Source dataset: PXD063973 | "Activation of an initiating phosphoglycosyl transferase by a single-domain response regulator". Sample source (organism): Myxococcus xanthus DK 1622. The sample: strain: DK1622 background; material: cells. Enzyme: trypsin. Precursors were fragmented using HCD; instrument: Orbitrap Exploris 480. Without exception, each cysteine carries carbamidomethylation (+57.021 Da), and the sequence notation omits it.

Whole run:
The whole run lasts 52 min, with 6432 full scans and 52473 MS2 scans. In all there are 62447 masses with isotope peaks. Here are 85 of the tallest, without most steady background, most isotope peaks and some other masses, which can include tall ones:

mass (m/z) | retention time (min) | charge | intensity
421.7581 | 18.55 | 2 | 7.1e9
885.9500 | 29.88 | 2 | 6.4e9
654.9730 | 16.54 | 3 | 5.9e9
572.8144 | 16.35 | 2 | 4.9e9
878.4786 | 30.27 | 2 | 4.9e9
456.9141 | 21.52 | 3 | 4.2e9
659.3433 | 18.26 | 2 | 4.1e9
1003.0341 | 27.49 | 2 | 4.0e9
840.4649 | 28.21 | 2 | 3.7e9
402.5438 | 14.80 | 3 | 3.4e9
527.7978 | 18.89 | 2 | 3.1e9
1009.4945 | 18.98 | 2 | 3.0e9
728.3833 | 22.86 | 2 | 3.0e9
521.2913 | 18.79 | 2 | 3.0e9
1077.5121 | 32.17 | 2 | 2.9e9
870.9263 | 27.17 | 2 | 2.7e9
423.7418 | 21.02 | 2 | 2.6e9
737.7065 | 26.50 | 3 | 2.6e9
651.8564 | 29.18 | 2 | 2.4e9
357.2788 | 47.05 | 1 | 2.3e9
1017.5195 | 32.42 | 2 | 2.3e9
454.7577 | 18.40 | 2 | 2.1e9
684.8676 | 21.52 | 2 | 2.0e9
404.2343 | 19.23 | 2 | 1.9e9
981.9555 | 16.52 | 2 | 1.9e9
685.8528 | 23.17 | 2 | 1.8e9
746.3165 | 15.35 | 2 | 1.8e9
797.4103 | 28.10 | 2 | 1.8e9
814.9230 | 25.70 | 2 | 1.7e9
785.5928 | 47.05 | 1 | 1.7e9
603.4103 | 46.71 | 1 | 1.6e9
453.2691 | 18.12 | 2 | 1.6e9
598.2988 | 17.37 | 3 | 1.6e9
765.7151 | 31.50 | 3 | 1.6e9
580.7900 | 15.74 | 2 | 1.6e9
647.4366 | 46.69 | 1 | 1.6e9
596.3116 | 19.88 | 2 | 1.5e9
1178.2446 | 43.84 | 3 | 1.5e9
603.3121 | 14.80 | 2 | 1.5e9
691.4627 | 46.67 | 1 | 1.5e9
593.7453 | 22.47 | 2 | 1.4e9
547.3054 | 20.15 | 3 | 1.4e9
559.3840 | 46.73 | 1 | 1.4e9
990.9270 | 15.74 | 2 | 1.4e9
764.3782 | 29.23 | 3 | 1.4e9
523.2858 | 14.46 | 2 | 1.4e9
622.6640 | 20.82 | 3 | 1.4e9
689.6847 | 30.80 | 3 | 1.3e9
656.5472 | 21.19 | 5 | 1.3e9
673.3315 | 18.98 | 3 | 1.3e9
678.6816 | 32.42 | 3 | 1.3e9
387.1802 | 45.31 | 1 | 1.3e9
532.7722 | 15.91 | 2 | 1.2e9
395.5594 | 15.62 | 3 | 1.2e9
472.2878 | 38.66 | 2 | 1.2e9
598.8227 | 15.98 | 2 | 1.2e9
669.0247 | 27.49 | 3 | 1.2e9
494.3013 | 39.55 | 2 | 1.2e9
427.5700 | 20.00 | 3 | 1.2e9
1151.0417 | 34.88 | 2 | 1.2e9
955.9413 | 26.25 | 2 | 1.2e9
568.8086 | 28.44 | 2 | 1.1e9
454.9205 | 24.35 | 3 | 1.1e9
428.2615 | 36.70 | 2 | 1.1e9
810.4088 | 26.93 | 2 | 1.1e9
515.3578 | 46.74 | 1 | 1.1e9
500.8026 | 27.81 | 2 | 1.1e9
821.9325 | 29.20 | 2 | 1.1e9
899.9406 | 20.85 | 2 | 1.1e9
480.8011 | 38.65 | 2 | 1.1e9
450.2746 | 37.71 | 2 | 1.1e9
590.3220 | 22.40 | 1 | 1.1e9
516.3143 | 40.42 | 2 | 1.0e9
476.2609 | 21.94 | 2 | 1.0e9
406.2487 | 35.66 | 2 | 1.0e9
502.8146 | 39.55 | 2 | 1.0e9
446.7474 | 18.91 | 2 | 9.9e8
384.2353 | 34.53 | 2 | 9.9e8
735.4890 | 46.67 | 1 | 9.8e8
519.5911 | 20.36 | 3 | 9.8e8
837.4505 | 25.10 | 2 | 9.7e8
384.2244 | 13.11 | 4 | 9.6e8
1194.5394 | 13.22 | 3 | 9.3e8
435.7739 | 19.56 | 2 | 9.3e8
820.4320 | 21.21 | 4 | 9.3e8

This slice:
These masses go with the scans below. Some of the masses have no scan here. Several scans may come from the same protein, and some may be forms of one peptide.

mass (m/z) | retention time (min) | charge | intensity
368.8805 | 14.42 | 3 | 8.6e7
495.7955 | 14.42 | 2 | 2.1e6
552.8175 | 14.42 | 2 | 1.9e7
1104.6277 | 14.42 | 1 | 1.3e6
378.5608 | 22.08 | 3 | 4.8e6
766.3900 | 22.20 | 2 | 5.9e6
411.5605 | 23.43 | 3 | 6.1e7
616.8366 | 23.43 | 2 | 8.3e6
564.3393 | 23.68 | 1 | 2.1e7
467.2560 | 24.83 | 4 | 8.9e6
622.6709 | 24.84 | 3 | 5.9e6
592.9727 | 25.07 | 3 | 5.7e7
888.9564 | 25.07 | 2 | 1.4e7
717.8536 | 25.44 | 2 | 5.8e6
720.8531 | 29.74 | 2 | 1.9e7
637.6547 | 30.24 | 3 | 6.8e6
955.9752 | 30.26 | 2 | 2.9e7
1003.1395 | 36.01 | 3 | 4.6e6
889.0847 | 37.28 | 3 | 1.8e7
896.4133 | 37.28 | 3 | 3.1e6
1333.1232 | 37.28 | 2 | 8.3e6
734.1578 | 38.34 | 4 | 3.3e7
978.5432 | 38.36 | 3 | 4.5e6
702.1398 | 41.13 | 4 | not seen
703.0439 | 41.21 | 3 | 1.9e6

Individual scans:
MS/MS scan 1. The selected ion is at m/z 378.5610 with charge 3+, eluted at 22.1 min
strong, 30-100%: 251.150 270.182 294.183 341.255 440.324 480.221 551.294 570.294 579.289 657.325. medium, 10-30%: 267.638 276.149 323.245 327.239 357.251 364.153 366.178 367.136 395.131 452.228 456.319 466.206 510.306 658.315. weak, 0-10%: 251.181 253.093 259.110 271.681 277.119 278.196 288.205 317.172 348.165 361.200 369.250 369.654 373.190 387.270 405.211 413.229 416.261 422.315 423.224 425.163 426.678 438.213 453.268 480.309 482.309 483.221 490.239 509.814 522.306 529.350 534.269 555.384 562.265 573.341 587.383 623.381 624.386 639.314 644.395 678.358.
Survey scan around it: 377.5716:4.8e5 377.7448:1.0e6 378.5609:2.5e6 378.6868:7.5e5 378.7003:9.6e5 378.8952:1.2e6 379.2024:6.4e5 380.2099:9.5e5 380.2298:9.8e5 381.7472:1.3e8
Annotation: y3 = 357.251, y4 = 456.319, y5 = 555.384, y5++ = 278.196, b2 = 251.150, b3 = 366.178, b4 = 480.221, b5 = 579.289, b6 = 678.358, b8++ = 453.268, b3-H2O = 348.165, b5-NH3 = 562.265, a4 = 452.228, a5 = 551.294, int. VVK = 327.239, int. VKI = 341.255, int. HDN = 367.136, int. VVKI = 440.324, int. HDNV = 466.206
Best match: IHDNVVVKIP (confident)

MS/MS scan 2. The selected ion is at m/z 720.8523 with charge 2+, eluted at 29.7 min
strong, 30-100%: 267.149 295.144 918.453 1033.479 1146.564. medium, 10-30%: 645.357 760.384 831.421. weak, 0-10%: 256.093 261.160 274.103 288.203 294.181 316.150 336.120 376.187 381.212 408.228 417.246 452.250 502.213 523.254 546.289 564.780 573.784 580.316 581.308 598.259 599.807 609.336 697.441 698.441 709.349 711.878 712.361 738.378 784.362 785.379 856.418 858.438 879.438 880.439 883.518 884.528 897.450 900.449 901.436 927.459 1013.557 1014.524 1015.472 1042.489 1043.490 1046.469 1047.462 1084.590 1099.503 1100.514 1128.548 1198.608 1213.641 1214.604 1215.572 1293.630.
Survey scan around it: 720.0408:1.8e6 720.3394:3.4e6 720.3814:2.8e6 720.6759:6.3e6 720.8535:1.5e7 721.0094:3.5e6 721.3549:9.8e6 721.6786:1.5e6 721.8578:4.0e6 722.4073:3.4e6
Annotation: y2 = 288.203, y3 = 417.246, y4 = 546.289, y5 = 645.357, y6 = 760.384, y7 = 831.421, y8 = 918.453, y9 = 1033.479, y10 = 1146.564, y10++ = 573.784, y11 = 1293.630, b2 = 295.144, b3 = 408.228, b4 = 523.254, y8-H2O = 900.449, y9-H2O = 1015.472, y10-H2O = 1128.548, y10-H2O++ = 564.780, a2 = 267.149, int. DSA-H2O = 256.093, int. FI = 261.160, int. DSA = 274.103, int. IDS = 316.150, int. FID = 376.187
Best match: FFIDSADVEEIR (confident)
Likely co-fragmented peptide: SVPHFTDLYGDAFEQAYAK (3+, m/z 720.34): y3 = 381.212, y4 = 452.250, y6 = 709.349, b7 = 784.362, y7 = 856.418, b8 = 897.450, y8 = 927.459, y9 = 1042.489, y10 = 1099.503

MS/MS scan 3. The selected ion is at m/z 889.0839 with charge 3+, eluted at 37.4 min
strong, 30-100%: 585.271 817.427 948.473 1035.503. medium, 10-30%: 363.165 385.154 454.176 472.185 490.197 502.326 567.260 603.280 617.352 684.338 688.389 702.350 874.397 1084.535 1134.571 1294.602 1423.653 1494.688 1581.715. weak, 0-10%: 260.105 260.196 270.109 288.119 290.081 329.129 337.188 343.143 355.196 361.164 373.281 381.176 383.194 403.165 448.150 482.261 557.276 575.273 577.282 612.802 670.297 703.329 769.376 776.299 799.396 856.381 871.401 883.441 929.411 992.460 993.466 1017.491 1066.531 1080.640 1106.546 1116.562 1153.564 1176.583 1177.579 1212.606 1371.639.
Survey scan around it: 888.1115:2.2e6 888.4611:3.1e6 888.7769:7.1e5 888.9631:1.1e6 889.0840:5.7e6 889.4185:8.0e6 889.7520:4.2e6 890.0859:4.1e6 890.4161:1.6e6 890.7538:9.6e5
Annotation: y2 = 260.196, y3 = 373.281, y4 = 502.326, y5 = 617.352, y6 = 688.389, y7 = 817.427, y8 = 948.473, y9 = 1035.503, y10 = 1134.571, y11 = 1294.602, y12 = 1423.653, y13 = 1494.688, y14 = 1581.715, b3 = 403.165, b4 = 490.197, b5 = 603.280, b6 = 702.350, b8 = 874.397, b10 = 1084.535, b13 = 1371.639, y9-H2O = 1017.491, y10-H2O = 1116.562, b3-H2O = 385.154, b4-H2O = 472.185, b5-H2O = 585.271, b6-H2O = 684.338, b8-H2O = 856.381, b10-H2O = 1066.531, b11-H2O = 1153.564, int. CV = 260.105, int. DGP = 270.109, int. SAE = 288.119, int. EC = 290.081, int. GPIS = 355.196, int. DGPI = 383.194, int. SAEC = 448.150
Best match: EICSIVDGPISAECVSMEADELIK (confident)

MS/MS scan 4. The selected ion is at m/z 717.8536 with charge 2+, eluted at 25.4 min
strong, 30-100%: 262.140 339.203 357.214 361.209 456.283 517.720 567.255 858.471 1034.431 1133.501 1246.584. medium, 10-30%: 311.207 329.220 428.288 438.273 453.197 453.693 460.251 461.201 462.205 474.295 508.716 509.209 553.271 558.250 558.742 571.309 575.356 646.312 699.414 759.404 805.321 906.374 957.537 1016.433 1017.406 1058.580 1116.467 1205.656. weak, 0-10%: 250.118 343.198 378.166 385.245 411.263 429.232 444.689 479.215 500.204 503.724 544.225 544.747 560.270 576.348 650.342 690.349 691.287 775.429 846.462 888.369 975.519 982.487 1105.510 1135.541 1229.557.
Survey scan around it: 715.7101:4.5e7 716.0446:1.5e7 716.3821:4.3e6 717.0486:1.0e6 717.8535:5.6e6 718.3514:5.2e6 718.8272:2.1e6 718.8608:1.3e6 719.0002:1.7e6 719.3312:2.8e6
Annotation: b5 = 691.287, b6 = 805.321, b7 = 906.374, b7++ = 453.693, b8 = 1034.431, b8++ = 517.720, b9 = 1133.501, b9++ = 567.255, b10 = 1246.584, b7-H2O = 888.369, b7-H2O++ = 444.689, b8-H2O = 1016.433, b8-NH3 = 1017.406, b8-H2O++ = 508.716, b8-NH3++ = 509.209, b9-NH3 = 1116.467, b9-H2O++ = 558.250, b9-NH3++ = 558.742, b10-NH3 = 1229.557, a2 = 250.118, a9 = 1105.510
Best match: NYEHFNTQVLVA (confident)

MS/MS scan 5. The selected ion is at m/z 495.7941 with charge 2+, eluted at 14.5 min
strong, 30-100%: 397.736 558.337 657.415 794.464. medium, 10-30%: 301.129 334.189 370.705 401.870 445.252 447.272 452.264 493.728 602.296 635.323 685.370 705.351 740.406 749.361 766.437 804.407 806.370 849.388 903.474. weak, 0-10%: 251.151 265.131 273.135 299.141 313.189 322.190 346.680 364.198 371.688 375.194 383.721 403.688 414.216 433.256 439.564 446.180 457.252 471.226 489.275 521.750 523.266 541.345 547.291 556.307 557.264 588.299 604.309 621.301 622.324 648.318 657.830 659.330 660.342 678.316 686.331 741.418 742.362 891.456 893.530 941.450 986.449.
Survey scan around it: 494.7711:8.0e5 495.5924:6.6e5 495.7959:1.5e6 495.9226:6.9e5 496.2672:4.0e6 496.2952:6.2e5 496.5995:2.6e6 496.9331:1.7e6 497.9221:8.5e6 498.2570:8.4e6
Annotation: y4 = 445.252, y5 = 558.337, y7 = 794.464, y7++ = 397.736, y8 = 893.530, y8++ = 447.272, b3 = 334.189, b4 = 433.256, int. LQA = 313.189
Best match: PVHVLQAAR (confident)

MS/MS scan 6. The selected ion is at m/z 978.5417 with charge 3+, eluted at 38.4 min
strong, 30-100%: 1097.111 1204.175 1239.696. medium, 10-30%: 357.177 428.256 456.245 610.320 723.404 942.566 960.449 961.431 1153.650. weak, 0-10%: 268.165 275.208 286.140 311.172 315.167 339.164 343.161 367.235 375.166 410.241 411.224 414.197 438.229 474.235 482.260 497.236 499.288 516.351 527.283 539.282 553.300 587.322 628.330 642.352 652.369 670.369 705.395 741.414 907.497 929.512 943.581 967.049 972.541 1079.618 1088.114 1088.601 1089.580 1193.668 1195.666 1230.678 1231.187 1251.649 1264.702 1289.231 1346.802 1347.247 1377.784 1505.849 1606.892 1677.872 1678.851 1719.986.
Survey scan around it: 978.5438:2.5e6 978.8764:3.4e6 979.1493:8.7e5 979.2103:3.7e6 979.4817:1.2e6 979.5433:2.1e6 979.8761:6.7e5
Annotation: y2 = 275.208, y5 = 516.351, y9 = 942.566, y10 = 1079.618, y11 = 1193.668, y12 = 1264.702, y13 = 1377.784, y14 = 1505.849, y15 = 1606.892, y16 = 1719.986, y18++ = 967.049, y20++ = 1097.111, y21++ = 1153.650, y22++ = 1204.175, y23++ = 1239.696, y24++ = 1289.231, b4 = 357.177, b5 = 456.245, b6 = 527.283, b7 = 628.330, b8 = 741.414, y20-NH3++ = 1088.601, y22-NH3++ = 1195.666, y23-H2O++ = 1230.678, y23-NH3++ = 1231.187, b4-H2O = 339.164, b7-H2O = 610.320, b8-H2O = 723.404, a6 = 499.288, parent-H2O+++ = 972.541, int. ADV = 286.140, int. GADV = 343.161, int. PYN = 375.166, int. PYNV = 474.235, int. PYNVI = 587.322
Best match: LGADVATLPYNVITQLANHPLTDAGIKK (confident)

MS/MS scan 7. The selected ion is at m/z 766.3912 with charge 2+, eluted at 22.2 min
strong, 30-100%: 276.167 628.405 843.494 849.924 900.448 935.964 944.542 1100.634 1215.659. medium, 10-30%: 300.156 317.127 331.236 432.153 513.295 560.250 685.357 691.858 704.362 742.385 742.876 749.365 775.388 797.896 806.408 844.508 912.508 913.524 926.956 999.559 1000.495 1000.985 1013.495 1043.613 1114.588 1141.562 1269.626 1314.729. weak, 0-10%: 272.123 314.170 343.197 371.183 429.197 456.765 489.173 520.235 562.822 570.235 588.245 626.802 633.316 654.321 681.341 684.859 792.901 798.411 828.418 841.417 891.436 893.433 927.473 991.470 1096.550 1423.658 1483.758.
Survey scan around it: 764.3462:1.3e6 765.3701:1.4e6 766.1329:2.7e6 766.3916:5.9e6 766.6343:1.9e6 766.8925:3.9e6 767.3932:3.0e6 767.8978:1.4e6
Annotation: y3 = 331.236, y6 = 628.405, y8 = 843.494, y9 = 944.542, y10 = 1043.613, y11 = 1100.634, y12 = 1215.659, y13 = 1314.729, b3 = 317.127, b4 = 432.153, b5 = 489.173, b6 = 588.245, b6-H2O = 570.235, a6 = 560.250, int. VDG = 272.123
Best match: GCVDGVTTNPSLLAK (confident)

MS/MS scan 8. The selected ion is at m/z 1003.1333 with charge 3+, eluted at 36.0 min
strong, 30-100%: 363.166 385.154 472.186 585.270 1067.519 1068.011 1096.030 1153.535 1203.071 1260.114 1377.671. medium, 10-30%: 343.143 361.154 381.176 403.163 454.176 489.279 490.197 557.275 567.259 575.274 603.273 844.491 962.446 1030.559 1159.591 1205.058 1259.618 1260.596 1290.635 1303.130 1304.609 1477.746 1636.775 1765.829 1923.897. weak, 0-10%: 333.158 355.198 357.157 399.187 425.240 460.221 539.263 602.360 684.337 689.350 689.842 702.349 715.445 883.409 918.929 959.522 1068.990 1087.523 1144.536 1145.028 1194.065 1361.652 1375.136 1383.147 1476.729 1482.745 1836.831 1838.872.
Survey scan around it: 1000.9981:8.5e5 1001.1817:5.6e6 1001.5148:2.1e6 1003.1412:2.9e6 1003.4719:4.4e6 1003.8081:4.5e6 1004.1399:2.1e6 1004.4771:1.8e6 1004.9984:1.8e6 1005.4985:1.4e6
Relative to scan 3, the neutral mass is about 342.15 Da heavier. The peaks in common include scan 3's b3, b4, b5 and b6. Moved by the same mass: that scan's y3 to 715.445 (y6 here), y4 to 844.491 (y7 here), y5 to 959.522 (y8 here), y6 to 1030.559 (y9 here), y7 to 1159.591 (y10 here).
Annotation: y4 = 489.279, y5 = 602.360, y6 = 715.445, y7 = 844.491, y8 = 959.522, y9 = 1030.559, y10 = 1159.591, y11 = 1290.635, y12 = 1377.671, y12++ = 689.350, y13 = 1476.729, y14 = 1636.775, y15 = 1765.829, y15++ = 883.409, y16 = 1836.831, y16++ = 918.929, y17 = 1923.897, y17++ = 962.446, y19++ = 1067.519, y20++ = 1096.030, y21++ = 1153.535, y22++ = 1203.071, y23++ = 1259.618, y24++ = 1303.130, y25++ = 1383.147, b3 = 403.163, b4 = 490.197, b5 = 603.273, b6 = 702.349, y20-NH3++ = 1087.523, y21-H2O++ = 1144.536, y21-NH3++ = 1145.028, y22-H2O++ = 1194.065, b3-H2O = 385.154, b4-H2O = 472.186, b5-H2O = 585.270, b6-H2O = 684.337, int. ICS-H2O = 343.143, int. GPIS = 355.198, int. ICS = 361.154, int. CSIV = 460.221, y23++ 13C = 1260.114
Best match: EICSIVDGPISAECVSMEADELIKEGR (fairly confident)

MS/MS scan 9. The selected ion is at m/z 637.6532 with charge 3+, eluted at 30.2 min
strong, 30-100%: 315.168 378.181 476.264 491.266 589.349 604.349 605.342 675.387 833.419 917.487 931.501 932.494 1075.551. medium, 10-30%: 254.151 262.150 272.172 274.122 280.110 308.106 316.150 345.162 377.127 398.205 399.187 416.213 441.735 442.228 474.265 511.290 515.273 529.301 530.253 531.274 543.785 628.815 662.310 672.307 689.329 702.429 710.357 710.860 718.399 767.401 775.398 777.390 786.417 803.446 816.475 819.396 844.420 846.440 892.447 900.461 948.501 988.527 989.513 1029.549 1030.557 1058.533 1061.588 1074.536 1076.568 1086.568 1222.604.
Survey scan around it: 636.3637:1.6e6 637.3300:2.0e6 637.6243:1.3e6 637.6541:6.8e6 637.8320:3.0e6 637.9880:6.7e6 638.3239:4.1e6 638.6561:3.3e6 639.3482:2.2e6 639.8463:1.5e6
Annotation: y3 = 378.181, y4 = 491.266, y5 = 604.349, y6 = 675.387, y7 = 803.446, y8 = 917.487, y9 = 988.527, y10 = 1075.551, b3 = 315.168, b4 = 416.213, b5 = 529.301, b6 = 689.329, y7-NH3 = 786.417, y8-NH3 = 900.461, y10-NH3 = 1058.533, b4-H2O = 398.205, b4-NH3 = 399.187, b5-H2O = 511.290, b6-NH3 = 672.307, int. LC = 274.122, int. CF-CO = 280.110, int. CF = 308.106, int. LCA = 345.162
Best match: TNVTLCFSANQALLCAK (confident)

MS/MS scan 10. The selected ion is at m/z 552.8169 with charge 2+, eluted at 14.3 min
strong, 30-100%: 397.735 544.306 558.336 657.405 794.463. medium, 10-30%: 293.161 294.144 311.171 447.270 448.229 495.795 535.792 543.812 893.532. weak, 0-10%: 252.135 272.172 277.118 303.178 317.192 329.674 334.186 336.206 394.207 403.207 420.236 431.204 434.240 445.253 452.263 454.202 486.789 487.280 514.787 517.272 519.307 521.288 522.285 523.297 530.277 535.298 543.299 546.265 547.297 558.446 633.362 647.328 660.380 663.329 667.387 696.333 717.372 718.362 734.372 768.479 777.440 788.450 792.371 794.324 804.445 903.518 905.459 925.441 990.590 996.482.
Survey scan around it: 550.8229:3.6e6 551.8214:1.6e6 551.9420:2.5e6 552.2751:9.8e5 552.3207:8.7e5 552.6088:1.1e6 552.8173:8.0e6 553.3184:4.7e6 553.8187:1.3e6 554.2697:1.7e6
Relative to scan 5, the neutral mass is about 114.05 Da heavier. The two peak together, so the shorter may have broken off the longer in the ion source. Recurring here: scan 5's y4, y5, y7, y7++, y8 and y8++. Moved by the same mass: that scan's b3 to 448.229 (b4 here), b4 to 547.297 (b5 here).
Annotation: y3 = 317.192, y4 = 445.253, y5 = 558.336, y6 = 657.405, y7 = 794.463, y7++ = 397.735, y8 = 893.532, y8++ = 447.270, y9 = 990.590, y9++ = 495.795, b3 = 311.171, b4 = 448.229, b5 = 547.297, b6 = 660.380, y7-NH3 = 777.440, y9-NH3++ = 487.280, b3-H2O = 293.161, b3-NH3 = 294.144, b4-NH3 = 431.204, b5-NH3 = 530.277, a4 = 420.236, a5 = 519.307, parent-H2O++ = 543.812, parent-NH3++ = 544.306, int. PVH = 334.186, int. VHV = 336.206
Best match: NPVHVLQAAR (confident)

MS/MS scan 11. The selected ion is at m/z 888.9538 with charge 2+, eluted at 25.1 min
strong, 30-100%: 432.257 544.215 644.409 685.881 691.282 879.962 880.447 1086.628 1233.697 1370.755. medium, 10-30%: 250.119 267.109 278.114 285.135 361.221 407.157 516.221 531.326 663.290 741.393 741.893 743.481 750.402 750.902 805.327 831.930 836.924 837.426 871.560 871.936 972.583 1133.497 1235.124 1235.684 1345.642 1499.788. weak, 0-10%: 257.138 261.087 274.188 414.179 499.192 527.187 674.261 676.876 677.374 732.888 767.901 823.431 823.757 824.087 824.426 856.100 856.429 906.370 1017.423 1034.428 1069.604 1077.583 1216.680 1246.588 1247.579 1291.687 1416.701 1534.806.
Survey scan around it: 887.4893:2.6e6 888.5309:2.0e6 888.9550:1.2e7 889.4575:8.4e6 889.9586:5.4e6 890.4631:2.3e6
Against scan 4, this peptide measures about 342.20 Da heavier. Shared peaks include scan 4's b5, b6, b7, b8, b9 and b10.
Annotation: y2 = 274.188, y3 = 361.221, y4 = 432.257, y5 = 531.326, y6 = 644.409, y7 = 743.481, y9 = 972.583, y10 = 1086.628, y11 = 1233.697, y12 = 1370.755, y12++ = 685.881, y13 = 1499.788, y13++ = 750.402, y14++ = 831.930, b2 = 278.114, b3 = 407.157, b4 = 544.215, b5 = 691.282, b6 = 805.327, b7 = 906.370, b8 = 1034.428, b9 = 1133.497, b10 = 1246.588, b11 = 1345.642, b12 = 1416.701, y10-NH3 = 1069.604, y11-NH3 = 1216.680, y12-H2O++ = 676.876, y12-NH3++ = 677.374, y13-H2O++ = 741.393, y13-NH3++ = 741.893, b2-NH3 = 261.087, b4-NH3 = 527.187, b5-NH3 = 674.261, a2 = 250.119, a4 = 516.221, a5 = 663.290, parent-NH3++ = 880.447, int. HF-CO = 257.138, int. EH = 267.109, int. HF = 285.135, int. EHF = 414.179, y13++ 13C = 750.902
Best match: NYEHFNTQVLVASVR (confident)

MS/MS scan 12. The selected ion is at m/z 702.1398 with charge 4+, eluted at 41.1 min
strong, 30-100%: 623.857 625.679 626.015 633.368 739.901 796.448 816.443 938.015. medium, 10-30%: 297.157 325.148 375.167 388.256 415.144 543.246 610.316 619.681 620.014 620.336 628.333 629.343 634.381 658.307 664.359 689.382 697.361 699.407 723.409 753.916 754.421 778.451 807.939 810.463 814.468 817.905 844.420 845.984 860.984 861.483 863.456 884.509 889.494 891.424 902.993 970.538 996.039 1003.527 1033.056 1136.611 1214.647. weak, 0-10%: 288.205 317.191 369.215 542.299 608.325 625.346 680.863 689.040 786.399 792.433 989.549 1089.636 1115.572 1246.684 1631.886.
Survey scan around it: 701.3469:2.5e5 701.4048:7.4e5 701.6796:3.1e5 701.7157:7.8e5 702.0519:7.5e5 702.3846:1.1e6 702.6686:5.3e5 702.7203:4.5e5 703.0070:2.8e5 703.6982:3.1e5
Compared with scan 6, the neutral mass is about 128.07 Da lighter. Recurring here: that scan's b7. Shifted by that mass, divided by the ion's charge: that scan's y12 to 1136.611 (y11 here), y18++ to 902.993 (y17++ here), y20++ to 1033.056 (y19++ here).
Annotation: y4 = 388.256, y8 = 814.468, y11 = 1136.611, y12++ = 625.346, y13++ = 689.382, y14++ = 739.901, y15++ = 796.448, y16++ = 845.984, y17++ = 902.993, y19++ = 1033.056, y19+++ = 689.040, b7 = 628.333, b11 = 1115.572, b12 = 1214.647, y7-H2O = 699.407, y13-NH3++ = 680.863, b7-H2O = 610.316, b8-H2O = 723.409, int. PYN = 375.167
Best match: LGADVATLPYNVITQLANHPLTDAGIK (fairly confident)

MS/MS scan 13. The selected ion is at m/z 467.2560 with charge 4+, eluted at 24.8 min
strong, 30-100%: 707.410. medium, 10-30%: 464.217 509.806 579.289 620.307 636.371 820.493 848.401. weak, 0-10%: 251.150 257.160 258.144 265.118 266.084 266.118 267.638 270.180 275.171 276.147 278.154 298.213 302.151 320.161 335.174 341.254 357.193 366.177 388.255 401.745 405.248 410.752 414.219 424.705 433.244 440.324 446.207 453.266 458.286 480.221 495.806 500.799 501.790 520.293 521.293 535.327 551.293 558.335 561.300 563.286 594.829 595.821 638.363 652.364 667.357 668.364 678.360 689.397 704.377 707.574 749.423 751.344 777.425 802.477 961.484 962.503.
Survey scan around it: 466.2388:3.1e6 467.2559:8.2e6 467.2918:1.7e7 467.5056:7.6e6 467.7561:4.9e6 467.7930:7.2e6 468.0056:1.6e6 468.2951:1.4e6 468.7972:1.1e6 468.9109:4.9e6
Relative to scan 1, this peptide measures about 732.33 Da heavier. Shared peaks include scan 1's b2, b3, b4, b5, b6 and b8++.
Annotation: y2 = 278.154, y3 = 335.174, y4 = 464.217, y5 = 563.286, y6 = 620.307, y7 = 751.344, y8 = 848.401, y8++ = 424.705, y9 = 961.484, y11++ = 594.829, b2 = 251.150, b3 = 366.177, b4 = 480.221, b5 = 579.289, b6 = 678.360, b7 = 777.425, b8++ = 453.266, b9++ = 509.806, b10++ = 558.335, b12++ = 652.364, y4-H2O = 446.207, b9-H2O++ = 500.799, a5 = 551.293, int. VKI = 341.254, int. VVKI = 440.324
Best match: IHDNVVVKIPMGVEGMK (confident)
Likely co-fragmented peptide: LLATFIQK (2+, m/z 467.29): y2 = 275.171, b3 = 298.213, y3 = 388.255, y4 = 535.327, y5 = 636.371, y6 = 707.410, y7 = 820.493

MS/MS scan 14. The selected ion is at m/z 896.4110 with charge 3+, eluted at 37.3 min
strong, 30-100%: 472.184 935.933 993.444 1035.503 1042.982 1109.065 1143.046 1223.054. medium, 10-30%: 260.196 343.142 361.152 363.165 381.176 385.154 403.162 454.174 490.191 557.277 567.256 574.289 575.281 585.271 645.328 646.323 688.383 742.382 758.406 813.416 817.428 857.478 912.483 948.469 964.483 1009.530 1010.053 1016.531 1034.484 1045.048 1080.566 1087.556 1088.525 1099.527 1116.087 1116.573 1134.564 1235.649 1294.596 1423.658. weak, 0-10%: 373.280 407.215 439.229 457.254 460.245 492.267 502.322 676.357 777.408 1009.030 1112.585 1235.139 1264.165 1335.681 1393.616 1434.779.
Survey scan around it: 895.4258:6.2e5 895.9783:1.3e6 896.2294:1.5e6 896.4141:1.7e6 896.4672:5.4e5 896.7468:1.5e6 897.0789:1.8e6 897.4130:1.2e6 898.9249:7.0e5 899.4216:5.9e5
Relative to scan 3, this peptide measures about 21.98 Da heavier. The peaks in common include scan 3's y4, y6, y7, y8, y9, y10, y11 and y12. Shifted by that mass: scan 3's b13 to 1393.616.
Annotation: y2 = 260.196, y3 = 373.280, y4 = 502.322, y6 = 688.383, y7 = 817.428, y8 = 948.469, y9 = 1035.503, y10 = 1134.564, y11 = 1294.596, y12 = 1423.658, y19++ = 1042.982, y20++ = 1099.527, y21++ = 1143.046, y22++ = 1223.054, b3 = 403.162, b4 = 490.191, b9 = 993.444, b13 = 1393.616, y10-H2O = 1116.573, y19-NH3++ = 1034.484, b3-H2O = 385.154, b4-H2O = 472.184, b5-H2O = 585.271, b10-H2O = 1088.525, int. ICS-H2O = 343.142, int. ICS = 361.152
Best match: EICSIVDGPISAECVSMEADELIK plus a sodium ion in place of a proton (+21.982 Da), site not determined (fairly confident)

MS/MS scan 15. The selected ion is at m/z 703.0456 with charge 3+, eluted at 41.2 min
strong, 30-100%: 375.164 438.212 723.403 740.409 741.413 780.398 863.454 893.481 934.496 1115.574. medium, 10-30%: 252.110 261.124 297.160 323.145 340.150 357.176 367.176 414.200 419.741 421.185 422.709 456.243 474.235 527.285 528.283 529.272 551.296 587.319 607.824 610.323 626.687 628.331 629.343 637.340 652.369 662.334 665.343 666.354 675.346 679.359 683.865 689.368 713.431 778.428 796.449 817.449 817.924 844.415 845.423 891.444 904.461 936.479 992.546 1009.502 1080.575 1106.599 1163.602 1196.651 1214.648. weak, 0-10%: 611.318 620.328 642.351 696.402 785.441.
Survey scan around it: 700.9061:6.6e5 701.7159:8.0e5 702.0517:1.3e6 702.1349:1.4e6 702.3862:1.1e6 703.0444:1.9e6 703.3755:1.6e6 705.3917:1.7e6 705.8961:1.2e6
Relative to scan 12, this peptide measures about 698.42 Da lighter. Recurring here: that scan's b7, b11 and b12. Shifted by that mass, divided by the ion's charge: that scan's y19++ to 683.865 (y12++ here).
Annotation: y3 = 367.176, y4 = 438.212, y5 = 551.296, y6 = 679.359, y7 = 780.398, y8 = 893.481, y9 = 992.546, y10 = 1106.599, y12++ = 683.865, y13++ = 740.409, b4 = 357.176, b5 = 456.243, b6 = 527.285, b7 = 628.331, b8 = 741.413, b11 = 1115.574, b12 = 1214.648, y4-NH3 = 421.185, y6-NH3 = 662.334, y12-NH3++ = 675.346, y15-H2O++ = 817.449, y15-NH3++ = 817.924, b7-H2O = 610.323, b8-H2O = 723.403, b12-H2O = 1196.651, int. NH = 252.110, int. PY = 261.124, int. ANH = 323.145, int. PYNV = 474.235, int. PYNVI = 587.319
Best match: LGADVATLPYNVITQLANHP (confident)

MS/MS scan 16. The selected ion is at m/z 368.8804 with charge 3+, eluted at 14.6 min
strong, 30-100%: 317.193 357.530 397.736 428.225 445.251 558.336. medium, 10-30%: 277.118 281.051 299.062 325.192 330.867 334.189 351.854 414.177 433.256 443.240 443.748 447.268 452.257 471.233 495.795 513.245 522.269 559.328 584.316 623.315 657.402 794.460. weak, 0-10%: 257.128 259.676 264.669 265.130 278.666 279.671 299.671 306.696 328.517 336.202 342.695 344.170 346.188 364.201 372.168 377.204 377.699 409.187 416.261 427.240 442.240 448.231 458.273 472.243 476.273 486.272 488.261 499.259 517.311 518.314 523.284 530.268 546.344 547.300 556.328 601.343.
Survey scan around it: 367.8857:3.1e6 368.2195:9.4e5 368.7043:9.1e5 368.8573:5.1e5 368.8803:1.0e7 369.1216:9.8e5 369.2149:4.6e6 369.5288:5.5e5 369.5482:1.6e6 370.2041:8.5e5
Same neutral mass as scan 10, at another charge and at about the same time. Shared peaks include that scan's y3, y4, y5, y6, y7, y7++, y8++ and y9++.
Annotation: y3 = 317.193, y4 = 445.251, y5 = 558.336, y5++ = 279.671, y6 = 657.402, y7 = 794.460, y7++ = 397.736, y8++ = 447.268, y9++ = 495.795, y9+++ = 330.867, b4 = 448.231, b5 = 547.300, y4-H2O = 427.240, y4-NH3 = 428.225, b5-NH3 = 530.268, int. PVH = 334.189, int. VHV = 336.202, int. PVHV = 433.256, int. PVHVL = 546.344
Best match: NPVHVLQAAR (confident)

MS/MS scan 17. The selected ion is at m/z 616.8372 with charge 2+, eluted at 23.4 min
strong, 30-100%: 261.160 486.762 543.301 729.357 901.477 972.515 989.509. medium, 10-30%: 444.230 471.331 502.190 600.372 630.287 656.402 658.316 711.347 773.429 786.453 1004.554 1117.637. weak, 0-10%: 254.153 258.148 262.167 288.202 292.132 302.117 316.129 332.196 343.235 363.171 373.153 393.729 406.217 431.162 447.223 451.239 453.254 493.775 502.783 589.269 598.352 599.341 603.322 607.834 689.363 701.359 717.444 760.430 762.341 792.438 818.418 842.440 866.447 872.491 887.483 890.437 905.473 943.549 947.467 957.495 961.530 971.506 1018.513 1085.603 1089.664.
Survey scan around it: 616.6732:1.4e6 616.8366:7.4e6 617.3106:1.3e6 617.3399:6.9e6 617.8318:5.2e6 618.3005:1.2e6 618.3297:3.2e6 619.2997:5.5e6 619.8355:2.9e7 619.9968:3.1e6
Annotation: y3 = 343.235, y4 = 471.331, y5 = 600.372, y6 = 786.453, y6++ = 393.729, y7 = 901.477, y7++ = 451.239, y8 = 972.515, y8++ = 486.762, y9 = 1085.603, y9++ = 543.301, b2 = 261.160, b3 = 332.196, b4 = 447.223, b6 = 762.341, b7 = 890.437, b8 = 989.509, b8-H2O = 971.506, parent-H2O++ = 607.834, int. WE = 316.129, int. ADW = 373.153, int. ADWE = 502.190
Best match: FLADWEKVPK (confident)

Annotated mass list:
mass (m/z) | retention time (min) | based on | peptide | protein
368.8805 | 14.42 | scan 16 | NPVHVLQAAR | tal
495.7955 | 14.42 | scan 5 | PVHVLQAAR | tal
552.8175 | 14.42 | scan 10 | NPVHVLQAAR | tal
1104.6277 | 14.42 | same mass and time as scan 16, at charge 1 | NPVHVLQAAR | tal
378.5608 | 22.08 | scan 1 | IHDNVVVKIP | tal
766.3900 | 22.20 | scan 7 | GCVDGVTTNPSLLAK | tal
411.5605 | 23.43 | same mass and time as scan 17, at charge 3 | FLADWEKVPK | tal
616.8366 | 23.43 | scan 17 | FLADWEKVPK | tal
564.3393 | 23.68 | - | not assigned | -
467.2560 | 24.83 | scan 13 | IHDNVVVKIPMGVEGMK | tal
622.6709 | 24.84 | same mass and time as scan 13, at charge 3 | IHDNVVVKIPMGVEGMK | tal
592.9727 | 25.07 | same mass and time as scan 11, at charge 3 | NYEHFNTQVLVASVR | tal
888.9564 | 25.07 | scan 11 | NYEHFNTQVLVASVR | tal
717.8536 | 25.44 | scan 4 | NYEHFNTQVLVA | tal
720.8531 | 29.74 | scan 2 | FFIDSADVEEIR | tal
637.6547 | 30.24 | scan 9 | TNVTLCFSANQALLCAK | tal
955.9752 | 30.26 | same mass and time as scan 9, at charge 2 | TNVTLCFSANQALLCAK | tal
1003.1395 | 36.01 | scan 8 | EICSIVDGPISAECVSMEADELIKEGR | tal
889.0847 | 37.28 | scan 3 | EICSIVDGPISAECVSMEADELIK | tal
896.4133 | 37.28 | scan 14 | EICSIVDGPISAECVSMEADELIK, carrying a sodium ion in place of a proton (+21.982 Da) at an undetermined site | tal
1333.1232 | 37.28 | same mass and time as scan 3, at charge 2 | EICSIVDGPISAECVSMEADELIK | tal
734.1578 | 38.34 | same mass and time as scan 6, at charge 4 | LGADVATLPYNVITQLANHPLTDAGIKK | tal
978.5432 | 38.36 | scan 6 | LGADVATLPYNVITQLANHPLTDAGIKK | tal
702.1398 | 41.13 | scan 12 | LGADVATLPYNVITQLANHPLTDAGIK | tal
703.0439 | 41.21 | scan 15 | LGADVATLPYNVITQLANHP | tal

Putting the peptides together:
- Scans 1, 2, 3, 4, 5, 6, 7, 8, 9, 10, 11, 12, 13, 14, 15, 16 and 17: 15 peptides of Probable transaldolase (tal, Q1CZW4). These scans cover residues 3-14, 20-34, 45-71, 76-92, 104-120 and 153-215 of its 223 residues.